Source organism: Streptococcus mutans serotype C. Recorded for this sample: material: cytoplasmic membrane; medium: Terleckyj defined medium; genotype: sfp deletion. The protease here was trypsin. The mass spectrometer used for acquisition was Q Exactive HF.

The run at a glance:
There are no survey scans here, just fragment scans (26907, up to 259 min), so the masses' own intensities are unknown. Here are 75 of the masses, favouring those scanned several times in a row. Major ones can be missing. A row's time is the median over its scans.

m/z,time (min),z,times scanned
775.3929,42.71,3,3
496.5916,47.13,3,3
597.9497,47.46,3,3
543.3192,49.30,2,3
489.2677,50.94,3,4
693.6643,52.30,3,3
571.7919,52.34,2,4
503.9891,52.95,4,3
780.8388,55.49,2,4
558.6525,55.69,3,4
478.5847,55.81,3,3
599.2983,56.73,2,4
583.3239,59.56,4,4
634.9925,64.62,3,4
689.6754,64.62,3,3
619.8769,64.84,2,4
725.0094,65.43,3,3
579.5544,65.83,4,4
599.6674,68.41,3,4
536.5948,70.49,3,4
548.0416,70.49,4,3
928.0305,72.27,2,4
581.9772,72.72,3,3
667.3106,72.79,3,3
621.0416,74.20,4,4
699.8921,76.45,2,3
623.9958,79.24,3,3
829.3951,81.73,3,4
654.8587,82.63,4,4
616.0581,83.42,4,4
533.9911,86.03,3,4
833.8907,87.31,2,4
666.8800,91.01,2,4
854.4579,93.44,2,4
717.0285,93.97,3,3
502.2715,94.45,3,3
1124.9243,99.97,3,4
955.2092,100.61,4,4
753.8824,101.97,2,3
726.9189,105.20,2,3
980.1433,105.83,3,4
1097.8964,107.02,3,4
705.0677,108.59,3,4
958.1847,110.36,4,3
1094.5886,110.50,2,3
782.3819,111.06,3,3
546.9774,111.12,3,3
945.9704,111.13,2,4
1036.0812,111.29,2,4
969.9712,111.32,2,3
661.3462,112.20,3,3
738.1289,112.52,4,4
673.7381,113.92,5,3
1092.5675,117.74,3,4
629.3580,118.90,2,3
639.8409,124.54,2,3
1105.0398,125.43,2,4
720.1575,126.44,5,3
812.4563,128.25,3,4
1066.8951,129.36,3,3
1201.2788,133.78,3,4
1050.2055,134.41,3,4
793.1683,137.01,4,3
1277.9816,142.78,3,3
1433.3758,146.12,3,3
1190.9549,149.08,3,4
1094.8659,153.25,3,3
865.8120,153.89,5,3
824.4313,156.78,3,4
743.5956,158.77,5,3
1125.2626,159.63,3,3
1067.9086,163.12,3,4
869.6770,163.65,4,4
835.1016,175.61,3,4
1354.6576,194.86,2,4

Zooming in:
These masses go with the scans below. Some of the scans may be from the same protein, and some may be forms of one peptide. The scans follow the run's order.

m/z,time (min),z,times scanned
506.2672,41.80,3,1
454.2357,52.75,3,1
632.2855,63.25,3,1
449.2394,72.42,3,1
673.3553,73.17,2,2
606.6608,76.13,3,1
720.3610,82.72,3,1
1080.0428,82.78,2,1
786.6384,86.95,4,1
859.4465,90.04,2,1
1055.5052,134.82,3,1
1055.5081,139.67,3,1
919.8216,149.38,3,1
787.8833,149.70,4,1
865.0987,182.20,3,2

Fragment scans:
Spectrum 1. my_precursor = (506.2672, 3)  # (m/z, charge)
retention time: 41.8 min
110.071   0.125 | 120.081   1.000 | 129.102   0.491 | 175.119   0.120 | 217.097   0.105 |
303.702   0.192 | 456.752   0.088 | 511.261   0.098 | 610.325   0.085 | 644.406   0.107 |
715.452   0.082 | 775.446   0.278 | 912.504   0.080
Labelled peaks:
175.119 → y1 +R
644.406 → y5
775.446 → y6 +M
912.504 → y7 +H
456.752 → y7^2
110.071 → immonium H
120.081 → immonium F
ID: FNELTHMEVLKR, fairly confident, 90%
Source protein: Uridylate kinase (pyrH, Q8DSY1)

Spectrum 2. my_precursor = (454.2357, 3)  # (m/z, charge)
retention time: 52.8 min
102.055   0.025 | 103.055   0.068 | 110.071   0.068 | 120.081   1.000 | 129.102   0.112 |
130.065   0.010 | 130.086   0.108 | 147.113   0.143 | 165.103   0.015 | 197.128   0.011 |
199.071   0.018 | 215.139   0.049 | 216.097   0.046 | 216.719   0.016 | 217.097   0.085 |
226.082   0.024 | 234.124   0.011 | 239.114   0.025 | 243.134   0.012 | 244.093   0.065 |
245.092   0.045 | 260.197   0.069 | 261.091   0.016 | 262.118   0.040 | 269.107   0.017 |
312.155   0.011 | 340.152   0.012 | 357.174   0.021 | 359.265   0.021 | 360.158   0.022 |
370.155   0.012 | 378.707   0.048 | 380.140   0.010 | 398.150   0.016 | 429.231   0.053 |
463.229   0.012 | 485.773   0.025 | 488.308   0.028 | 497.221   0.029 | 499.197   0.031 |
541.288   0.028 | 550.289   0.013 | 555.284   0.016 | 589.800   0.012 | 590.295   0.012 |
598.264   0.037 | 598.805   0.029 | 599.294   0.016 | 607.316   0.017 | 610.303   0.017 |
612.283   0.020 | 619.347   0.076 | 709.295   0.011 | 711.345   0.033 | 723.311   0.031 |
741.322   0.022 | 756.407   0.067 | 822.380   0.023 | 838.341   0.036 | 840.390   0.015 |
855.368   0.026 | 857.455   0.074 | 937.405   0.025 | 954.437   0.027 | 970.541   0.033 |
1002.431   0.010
Relative to scan 1, this peptide measures about 156.09 Da lighter. Shifted by that mass, divided by the ion's charge: that scan's y5 to 488.308 (y4 here), y6 to 619.347 (y5 here), y7 to 756.407 (y6 here), y7^2 to 378.707 (y6^2 here).
Labelled peaks:
147.113 → y1 +K
260.197 → y2 +L
359.265 → y3 +V
488.308 → y4 +E
619.347 → y5 +M
756.407 → y6 +H
378.707 → y6^2
857.455 → y7 +T
429.231 → y7^2
970.541 → y8 +L
485.773 → y8^2
550.289 → y9^2 +E
607.316 → y10^2 +N
262.118 → b2 +FN
1002.431 → b8
129.102 → y1-18
130.086 → y1-17
541.288 → y9-18^2
598.805 → y10-17^2
245.092 → b2-17
234.124 → a2
197.128 → internal LT-18
215.139 → internal LT
216.097 → internal NE-28
226.082 → internal NE-18
239.114 → internal TH
243.134 → internal EL
244.093 → internal NE
261.091 → internal ME
269.107 → internal HM
357.174 → internal NEL
360.158 → internal MEV
370.155 → internal THM
380.140 → internal HME-18
398.150 → internal HME
497.221 → internal HMEV
499.197 → internal THME
102.055 → immonium E
110.071 → immonium H
120.081 → immonium F
ID: FNELTHMEVLK, confident, 99%
Source protein: Uridylate kinase (pyrH, Q8DSY1)

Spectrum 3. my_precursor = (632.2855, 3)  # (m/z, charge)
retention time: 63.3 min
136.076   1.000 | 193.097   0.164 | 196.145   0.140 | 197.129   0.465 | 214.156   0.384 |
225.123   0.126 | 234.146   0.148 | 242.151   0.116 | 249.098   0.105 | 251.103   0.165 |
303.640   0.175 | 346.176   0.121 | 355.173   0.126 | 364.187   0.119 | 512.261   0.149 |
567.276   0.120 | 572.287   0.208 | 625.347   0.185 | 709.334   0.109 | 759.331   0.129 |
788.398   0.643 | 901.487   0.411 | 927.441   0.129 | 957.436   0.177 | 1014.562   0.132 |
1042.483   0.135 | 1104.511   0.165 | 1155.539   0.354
Labelled peaks:
234.146 → y2 +SK
759.331 → y6
242.151 → b2 +QL
364.187 → b6^2
567.276 → y5-64
957.436 → y8-64
225.123 → b2-17
572.287 → b5-18
709.334 → b6-18
355.173 → b6-18^2
214.156 → a2
136.076 → immonium Y
ID: QLGYQHFFDQSYM[+15.9949]SK, fairly confident, 90%
Source protein: Sulfatase N-terminal domain-containing protein (SMU_775c, Q8DUW6)

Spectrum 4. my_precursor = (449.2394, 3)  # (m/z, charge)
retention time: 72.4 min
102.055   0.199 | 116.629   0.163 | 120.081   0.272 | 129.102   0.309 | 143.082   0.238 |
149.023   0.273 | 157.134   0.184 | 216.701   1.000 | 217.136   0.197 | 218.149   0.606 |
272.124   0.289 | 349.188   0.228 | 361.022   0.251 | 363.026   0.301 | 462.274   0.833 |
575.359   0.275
Labelled peaks:
218.149 → y2 +AK
349.188 → y3 +M
462.274 → y4 +L
575.359 → y5 +I
143.082 → b2 +AA
272.124 → b3 +E
129.102 → y1-18
102.055 → immonium E
ID: AAEIEADAILMAK, confident, 99%
Source protein: Uridylate kinase (pyrH, Q8DSY1)

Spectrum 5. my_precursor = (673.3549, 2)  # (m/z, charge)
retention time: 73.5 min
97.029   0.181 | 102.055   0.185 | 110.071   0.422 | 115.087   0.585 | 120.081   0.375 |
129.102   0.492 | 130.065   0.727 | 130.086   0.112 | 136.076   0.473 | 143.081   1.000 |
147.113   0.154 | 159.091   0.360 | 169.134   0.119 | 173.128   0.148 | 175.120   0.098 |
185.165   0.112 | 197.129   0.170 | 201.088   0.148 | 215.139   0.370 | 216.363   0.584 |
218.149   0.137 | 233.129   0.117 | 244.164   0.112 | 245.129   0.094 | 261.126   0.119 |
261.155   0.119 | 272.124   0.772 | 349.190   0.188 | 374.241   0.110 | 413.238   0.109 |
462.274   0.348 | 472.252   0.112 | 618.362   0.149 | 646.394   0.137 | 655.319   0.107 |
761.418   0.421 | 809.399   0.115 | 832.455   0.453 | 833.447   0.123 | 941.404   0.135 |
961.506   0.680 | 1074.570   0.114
The same neutral mass as scan 4, in a different charge state. Shared peaks include scan 4's b2, b3, y2, y3 and y4.
Labelled peaks:
147.113 → y1 +K
218.149 → y2 +A
349.190 → y3 +M
462.274 → y4 +L
646.394 → y6 +AI
761.418 → y7 +D
832.455 → y8 +A
961.506 → y9 +E
1074.570 → y10 +I
143.081 → b2 +AA
272.124 → b3 +E
129.102 → y1-18
130.086 → y1-17
472.252 → y9-18^2
115.087 → a2
201.088 → internal AE
413.238 → internal DAIL
102.055 → immonium E
ID: AAEIEADAILMAK, confident, 99%
Source protein: Uridylate kinase (pyrH, Q8DSY1)

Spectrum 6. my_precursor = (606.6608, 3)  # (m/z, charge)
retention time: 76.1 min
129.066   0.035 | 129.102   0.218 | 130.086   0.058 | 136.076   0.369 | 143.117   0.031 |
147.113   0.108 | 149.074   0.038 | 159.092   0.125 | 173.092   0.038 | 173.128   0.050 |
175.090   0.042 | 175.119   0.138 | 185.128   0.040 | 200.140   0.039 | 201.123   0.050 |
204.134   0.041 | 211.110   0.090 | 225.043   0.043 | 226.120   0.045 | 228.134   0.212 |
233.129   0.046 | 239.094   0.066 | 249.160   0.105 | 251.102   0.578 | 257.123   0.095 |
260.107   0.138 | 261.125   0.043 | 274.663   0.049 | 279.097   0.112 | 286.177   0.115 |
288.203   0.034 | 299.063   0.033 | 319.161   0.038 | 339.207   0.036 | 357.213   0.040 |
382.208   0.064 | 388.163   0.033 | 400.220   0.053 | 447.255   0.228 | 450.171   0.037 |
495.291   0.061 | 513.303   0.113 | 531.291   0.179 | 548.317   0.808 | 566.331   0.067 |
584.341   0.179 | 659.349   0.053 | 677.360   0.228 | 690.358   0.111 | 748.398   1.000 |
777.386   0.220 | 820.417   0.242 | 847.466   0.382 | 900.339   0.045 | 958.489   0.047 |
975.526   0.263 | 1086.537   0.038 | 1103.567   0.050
Labelled peaks:
175.119 → y1 +R
288.203 → y2 +I
548.317 → y4 +PY
274.663 → y4^2
677.360 → y5 +E
748.398 → y6 +A
847.466 → y7 +V
975.526 → y8 +Q
228.134 → b2 +VQ
400.220 → b4 +TA
513.303 → b5 +I
584.341 → b6 +A
531.291 → y4-17
659.349 → y5-18
211.110 → b2-17
382.208 → b4-18
495.291 → b5-18
566.331 → b6-18
200.140 → a2
173.092 → internal TA
185.128 → internal AI
233.129 → internal PY-28
257.123 → internal QQ
260.107 → internal MQ
261.125 → internal PY
286.177 → internal TAI
357.213 → internal TAIA
388.163 → internal MQQ
136.076 → immonium Y
ID: VQTAIAMQQVAEPYIR, fairly confident, 90%
Source protein: Uridylate kinase (pyrH, Q8DSY1)

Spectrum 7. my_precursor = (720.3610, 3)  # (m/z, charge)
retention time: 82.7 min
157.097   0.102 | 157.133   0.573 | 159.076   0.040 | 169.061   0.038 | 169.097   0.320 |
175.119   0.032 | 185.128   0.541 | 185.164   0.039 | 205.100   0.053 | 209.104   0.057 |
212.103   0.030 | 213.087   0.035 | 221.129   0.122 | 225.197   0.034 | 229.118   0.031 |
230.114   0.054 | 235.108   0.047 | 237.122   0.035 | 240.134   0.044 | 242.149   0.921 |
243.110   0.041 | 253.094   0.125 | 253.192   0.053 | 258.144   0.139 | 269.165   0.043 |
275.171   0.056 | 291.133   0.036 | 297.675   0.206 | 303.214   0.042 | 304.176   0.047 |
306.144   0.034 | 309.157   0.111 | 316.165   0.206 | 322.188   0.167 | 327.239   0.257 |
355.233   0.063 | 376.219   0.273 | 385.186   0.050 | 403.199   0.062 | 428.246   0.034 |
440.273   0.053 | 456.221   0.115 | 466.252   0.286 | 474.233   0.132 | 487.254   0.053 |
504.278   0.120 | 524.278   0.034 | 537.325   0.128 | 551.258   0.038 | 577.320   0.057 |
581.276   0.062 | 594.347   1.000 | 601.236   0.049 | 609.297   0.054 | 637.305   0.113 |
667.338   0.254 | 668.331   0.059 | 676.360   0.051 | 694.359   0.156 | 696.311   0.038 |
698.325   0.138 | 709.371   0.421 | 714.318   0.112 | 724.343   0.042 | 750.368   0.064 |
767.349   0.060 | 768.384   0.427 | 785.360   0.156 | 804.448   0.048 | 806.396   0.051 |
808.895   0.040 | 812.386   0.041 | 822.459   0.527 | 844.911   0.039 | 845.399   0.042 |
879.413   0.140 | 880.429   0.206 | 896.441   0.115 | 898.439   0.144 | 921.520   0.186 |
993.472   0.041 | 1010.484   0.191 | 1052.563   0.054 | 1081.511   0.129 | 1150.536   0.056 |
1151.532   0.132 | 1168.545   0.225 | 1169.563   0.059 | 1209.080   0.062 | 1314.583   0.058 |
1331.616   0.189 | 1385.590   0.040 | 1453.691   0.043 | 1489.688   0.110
Labelled peaks:
275.171 → y2 +QK
376.219 → y3 +T
504.278 → y4 +Q
667.338 → y5 +Y
768.384 → y6 +T
896.441 → y7 +Q
1010.484 → y8 +N
1081.511 → y9 +A
1168.545 → y10 +S
1331.616 → y11 +Y
1489.688 → y13 +SA
185.128 → b2 +AL
242.149 → b3 +G
355.233 → b4 +L
258.144 → y2-17
487.254 → y4-17
750.368 → y6-18
879.413 → y7-17
993.472 → y8-17
1150.536 → y10-18
1151.532 → y10-17
1314.583 → y11-17
845.399 → y15-18^2
157.133 → a2
327.239 → a4
306.144 → internal AFS
316.165 → internal PAF
403.199 → internal PAFS
474.233 → internal PAFSA
ID: ALGLPAFSAYSANQTYQTQK, confident, 99%
Source protein: Sulfatase N-terminal domain-containing protein (SMU_775c, Q8DUW6)

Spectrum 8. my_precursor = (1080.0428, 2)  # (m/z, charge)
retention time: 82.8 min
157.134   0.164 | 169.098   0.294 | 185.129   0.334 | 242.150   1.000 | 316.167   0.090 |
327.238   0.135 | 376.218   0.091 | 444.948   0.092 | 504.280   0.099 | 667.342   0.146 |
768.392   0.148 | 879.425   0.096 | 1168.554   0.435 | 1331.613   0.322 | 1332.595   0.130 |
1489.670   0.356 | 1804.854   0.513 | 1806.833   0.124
Same neutral mass as scan 7, at another charge and at about the same time. Recurring here: that scan's b3, y3, y4, y5, y6, y10, y11 and y13.
Labelled peaks:
376.218 → y3 +TQK
504.280 → y4 +Q
667.342 → y5 +Y
768.392 → y6 +T
1168.554 → y10
1331.613 → y11 +Y
1489.670 → y13 +SA
1804.854 → y16 +PAF
185.129 → b2 +AL
242.150 → b3 +G
879.425 → y7-17
157.134 → a2
169.098 → internal PA
316.167 → internal PAF
ID: ALGLPAFSAYSANQTYQTQK, confident, 99%
Source protein: Sulfatase N-terminal domain-containing protein (SMU_775c, Q8DUW6)

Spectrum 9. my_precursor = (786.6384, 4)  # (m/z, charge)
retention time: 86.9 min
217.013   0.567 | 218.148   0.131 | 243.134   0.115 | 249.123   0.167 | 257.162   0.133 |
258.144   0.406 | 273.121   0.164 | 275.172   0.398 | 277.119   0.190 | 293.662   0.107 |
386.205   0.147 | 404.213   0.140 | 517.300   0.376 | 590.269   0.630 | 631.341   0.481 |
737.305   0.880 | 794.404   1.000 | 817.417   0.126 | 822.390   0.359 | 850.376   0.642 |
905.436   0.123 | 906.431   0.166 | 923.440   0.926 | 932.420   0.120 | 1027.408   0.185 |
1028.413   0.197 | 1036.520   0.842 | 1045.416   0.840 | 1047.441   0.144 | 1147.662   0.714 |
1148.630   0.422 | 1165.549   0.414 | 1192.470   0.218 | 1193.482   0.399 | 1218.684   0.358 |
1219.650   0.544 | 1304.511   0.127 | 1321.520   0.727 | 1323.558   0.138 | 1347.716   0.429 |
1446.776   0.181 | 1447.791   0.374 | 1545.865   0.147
Labelled peaks: none
ID: no peptide assigned
Several fragments fit a peptide of similar m/z: SIEDHFDSNFELEYNLEQK [z=3] - y2 275.172, y3 404.213, y4 517.300, y5 631.341, y6 794.404, b9 1045.416

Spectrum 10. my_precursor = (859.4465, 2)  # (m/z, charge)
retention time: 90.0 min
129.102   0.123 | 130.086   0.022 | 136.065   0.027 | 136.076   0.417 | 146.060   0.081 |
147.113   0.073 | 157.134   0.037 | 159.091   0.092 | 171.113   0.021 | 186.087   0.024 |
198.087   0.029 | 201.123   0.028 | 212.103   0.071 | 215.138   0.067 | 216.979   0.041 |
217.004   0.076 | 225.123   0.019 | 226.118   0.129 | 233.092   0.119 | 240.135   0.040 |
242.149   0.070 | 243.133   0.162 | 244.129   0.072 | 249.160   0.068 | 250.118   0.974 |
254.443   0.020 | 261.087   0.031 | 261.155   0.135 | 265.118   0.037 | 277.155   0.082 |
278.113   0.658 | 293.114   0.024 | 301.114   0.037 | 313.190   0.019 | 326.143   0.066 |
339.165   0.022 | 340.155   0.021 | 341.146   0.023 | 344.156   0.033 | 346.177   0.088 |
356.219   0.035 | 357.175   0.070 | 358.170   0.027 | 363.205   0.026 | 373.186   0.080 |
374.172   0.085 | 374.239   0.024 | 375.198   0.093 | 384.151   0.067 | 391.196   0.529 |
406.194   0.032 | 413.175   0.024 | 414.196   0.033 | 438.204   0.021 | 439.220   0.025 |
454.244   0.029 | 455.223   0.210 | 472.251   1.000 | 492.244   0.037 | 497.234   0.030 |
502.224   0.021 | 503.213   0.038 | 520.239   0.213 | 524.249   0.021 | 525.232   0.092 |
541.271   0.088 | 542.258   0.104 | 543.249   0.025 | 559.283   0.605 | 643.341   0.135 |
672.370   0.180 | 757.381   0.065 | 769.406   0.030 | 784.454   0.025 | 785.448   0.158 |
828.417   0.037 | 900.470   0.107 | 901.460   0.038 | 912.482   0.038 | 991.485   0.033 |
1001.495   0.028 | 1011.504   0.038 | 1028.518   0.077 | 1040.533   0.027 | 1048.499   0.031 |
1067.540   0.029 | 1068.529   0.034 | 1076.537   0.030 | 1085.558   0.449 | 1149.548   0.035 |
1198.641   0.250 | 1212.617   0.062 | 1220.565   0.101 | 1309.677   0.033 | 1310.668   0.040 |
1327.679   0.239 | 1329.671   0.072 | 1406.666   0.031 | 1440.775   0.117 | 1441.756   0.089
Labelled peaks:
147.113 → y1 +K
261.155 → y2 +N
375.198 → y3 +N
472.251 → y4 +P
559.283 → y5 +S
672.370 → y6 +L
785.448 → y7 +L
900.470 → y8 +D
1085.558 → y10 +GQ
1198.641 → y11 +L
1327.679 → y12 +E
1440.775 → y13 +I
278.113 → b2 +NY
391.196 → b3 +I
520.239 → b4 +E
129.102 → y1-18
130.086 → y1-17
244.129 → y2-17
358.170 → y3-17
455.223 → y4-17
541.271 → y5-18
542.258 → y5-17
1011.504 → y9-17
1067.540 → y10-18
1068.529 → y10-17
1309.677 → y12-18
1310.668 → y12-17
261.087 → b2-17
373.186 → b3-18
374.172 → b3-17
502.224 → b4-18
503.213 → b4-17
250.118 → a2
363.205 → a3
492.244 → a4
171.113 → internal LG
186.087 → internal GQ
201.123 → internal LS
212.103 → internal PN
215.138 → internal IE-28
225.123 → internal IE-18
243.133 → internal IE
249.160 → internal YI-28
277.155 → internal YI
301.114 → internal GQD
326.143 → internal PNN
356.219 → internal IEL
357.175 → internal QDL
406.194 → internal YIE
413.175 → internal SPNN
414.196 → internal LGQD
136.076 → immonium Y
ID: NYIELGQDLLSPNNK, fairly confident, 90%
Source protein: Sulfatase N-terminal domain-containing protein (SMU_775c, Q8DUW6)
Likely also present: AGISVDKLYELNPEHMTHGYWYANPGDNIK [z=4] - b3 242.149, y3 374.239, y6 643.341, y7 757.381, b8 784.454, y8 828.417, y9 991.485

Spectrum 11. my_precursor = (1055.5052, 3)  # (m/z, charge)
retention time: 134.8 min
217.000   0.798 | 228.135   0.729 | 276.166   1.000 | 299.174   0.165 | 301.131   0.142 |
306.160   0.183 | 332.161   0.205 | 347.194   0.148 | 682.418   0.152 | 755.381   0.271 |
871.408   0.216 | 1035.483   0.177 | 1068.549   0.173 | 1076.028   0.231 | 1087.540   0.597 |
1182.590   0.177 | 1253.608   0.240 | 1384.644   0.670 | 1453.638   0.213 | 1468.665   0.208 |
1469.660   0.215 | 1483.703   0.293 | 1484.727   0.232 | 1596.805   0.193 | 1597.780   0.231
Labelled peaks:
276.166 → y2 +TR
755.381 → y7
1182.590 → y11
1253.608 → y12 +A
1384.644 → y13 +M
1483.703 → y14 +V
1596.805 → y15 +L
228.135 → b2 +VQ
299.174 → b3 +A
332.161 → internal TVM
ID: VQADYTGM[+15.9949]LGTVMNALVMADALQHAGVDTR, tentative, 50% or VQADYTGMLGTVM[+15.9949]NALVMADALQHAGVDTR, tentative, 40%
Source protein: Uridylate kinase (pyrH, Q8DSY1)

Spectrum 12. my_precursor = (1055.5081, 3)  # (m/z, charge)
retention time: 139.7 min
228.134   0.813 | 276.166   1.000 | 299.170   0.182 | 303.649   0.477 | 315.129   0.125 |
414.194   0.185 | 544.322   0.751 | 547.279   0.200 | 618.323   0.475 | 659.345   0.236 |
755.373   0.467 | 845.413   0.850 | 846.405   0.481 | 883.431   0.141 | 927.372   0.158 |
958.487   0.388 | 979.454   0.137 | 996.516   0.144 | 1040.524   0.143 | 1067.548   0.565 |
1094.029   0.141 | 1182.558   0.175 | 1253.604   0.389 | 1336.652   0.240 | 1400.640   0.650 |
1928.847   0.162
Labelled peaks:
276.166 → y2 +TR
547.279 → y5 +GVD
618.323 → y6 +A
755.373 → y7 +H
883.431 → y8 +Q
996.516 → y9 +L
1067.548 → y10 +A
1182.558 → y11 +D
1253.604 → y12 +A
1400.640 → y13 +M[+15.9949]
228.134 → b2 +VQ
299.170 → b3 +A
414.194 → b4 +D
979.454 → b9
1336.652 → y13-64
315.129 → internal QAD
ID: VQADYTGMLGTVMNALVM[+15.9949]ADALQHAGVDTR, leaning, 80% or VQADYTGMLGTVM[+15.9949]NALVMADALQHAGVDTR, doubtful, 5%
Source protein: Uridylate kinase (pyrH, Q8DSY1)

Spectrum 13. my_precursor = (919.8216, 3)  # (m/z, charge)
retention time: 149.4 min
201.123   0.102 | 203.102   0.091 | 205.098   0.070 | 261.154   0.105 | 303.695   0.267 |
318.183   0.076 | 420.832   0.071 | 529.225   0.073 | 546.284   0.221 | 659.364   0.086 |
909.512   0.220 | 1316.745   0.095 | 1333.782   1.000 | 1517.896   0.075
Labelled peaks:
261.154 → y2 +NK
546.284 → y5 +GID
659.364 → y6 +L
909.512 → y8 +HL
1333.782 → y12
1517.896 → y14 +AL
205.098 → b2 +GF
318.183 → b3 +I
1316.745 → y12-17
201.123 → internal IS
ID: GFISNTYGGEVDALPTLLHLLGIDNK, fairly confident, 90%
Source protein: Sulfatase N-terminal domain-containing protein (SMU_775c, Q8DUW6)

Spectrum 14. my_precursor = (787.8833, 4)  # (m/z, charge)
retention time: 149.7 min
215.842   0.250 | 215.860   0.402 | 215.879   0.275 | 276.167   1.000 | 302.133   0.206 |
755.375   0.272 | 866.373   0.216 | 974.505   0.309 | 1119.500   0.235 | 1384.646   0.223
Labelled peaks:
276.167 → y2 +TR
755.375 → y7
1384.646 → y13
866.373 → b8
1119.500 → b11-18
ID: VQADYTGMLGTVMNALVMADALQHAGVDTR, tentative, 60%
Source protein: Uridylate kinase (pyrH, Q8DSY1), if the peptide is right

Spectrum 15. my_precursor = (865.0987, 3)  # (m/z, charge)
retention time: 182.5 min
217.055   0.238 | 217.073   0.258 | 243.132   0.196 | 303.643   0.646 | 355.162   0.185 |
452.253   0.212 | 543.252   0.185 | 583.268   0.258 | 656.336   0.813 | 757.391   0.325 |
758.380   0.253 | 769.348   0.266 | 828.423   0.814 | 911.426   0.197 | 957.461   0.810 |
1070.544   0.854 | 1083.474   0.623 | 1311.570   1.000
Labelled peaks: none
ID: no peptide assigned

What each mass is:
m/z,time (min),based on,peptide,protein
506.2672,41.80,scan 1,FNELTHMEVLKR,pyrH
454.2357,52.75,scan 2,FNELTHMEVLK,pyrH
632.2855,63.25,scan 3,QLGYQHFFDQSYM[+15.9949]SK,Sulfatase N-terminal domain-containing protein (Q8DUW6)
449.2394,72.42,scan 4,AAEIEADAILMAK,pyrH
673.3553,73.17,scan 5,AAEIEADAILMAK,pyrH
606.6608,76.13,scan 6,VQTAIAMQQVAEPYIR,pyrH
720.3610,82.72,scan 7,ALGLPAFSAYSANQTYQTQK,Sulfatase N-terminal domain-containing protein (Q8DUW6)
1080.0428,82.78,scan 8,ALGLPAFSAYSANQTYQTQK,Sulfatase N-terminal domain-containing protein (Q8DUW6)
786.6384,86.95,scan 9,unlabelled,-
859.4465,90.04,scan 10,NYIELGQDLLSPNNK,Sulfatase N-terminal domain-containing protein (Q8DUW6)
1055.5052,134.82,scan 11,VQADYTGM[+15.9949]LGTVMNALVMADALQHAGVDTR (site uncertain),pyrH
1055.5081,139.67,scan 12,VQADYTGMLGTVMNALVM[+15.9949]ADALQHAGVDTR (site uncertain),pyrH
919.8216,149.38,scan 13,GFISNTYGGEVDALPTLLHLLGIDNK,Sulfatase N-terminal domain-containing protein (Q8DUW6)
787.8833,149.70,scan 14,VQADYTGMLGTVMNALVMADALQHAGVDTR (uncertain),"pyrH, if the peptide is right"
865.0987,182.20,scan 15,unlabelled,-

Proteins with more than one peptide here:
- Scans 1, 2, 4, 5, 6, 11 and 12: 5 peptides of Uridylate kinase (pyrH, Q8DSY1). These scans cover residues 71-116, 150-162 and 182-193 of its 245 residues. Scan 14 may belong here too.
- Scans 3, 7, 8, 10 and 13: 4 peptides of Sulfatase N-terminal domain-containing protein (SMU_775c, Q8DUW6). These scans cover residues 200-219, 373-387 and 534-574 of its 717 residues.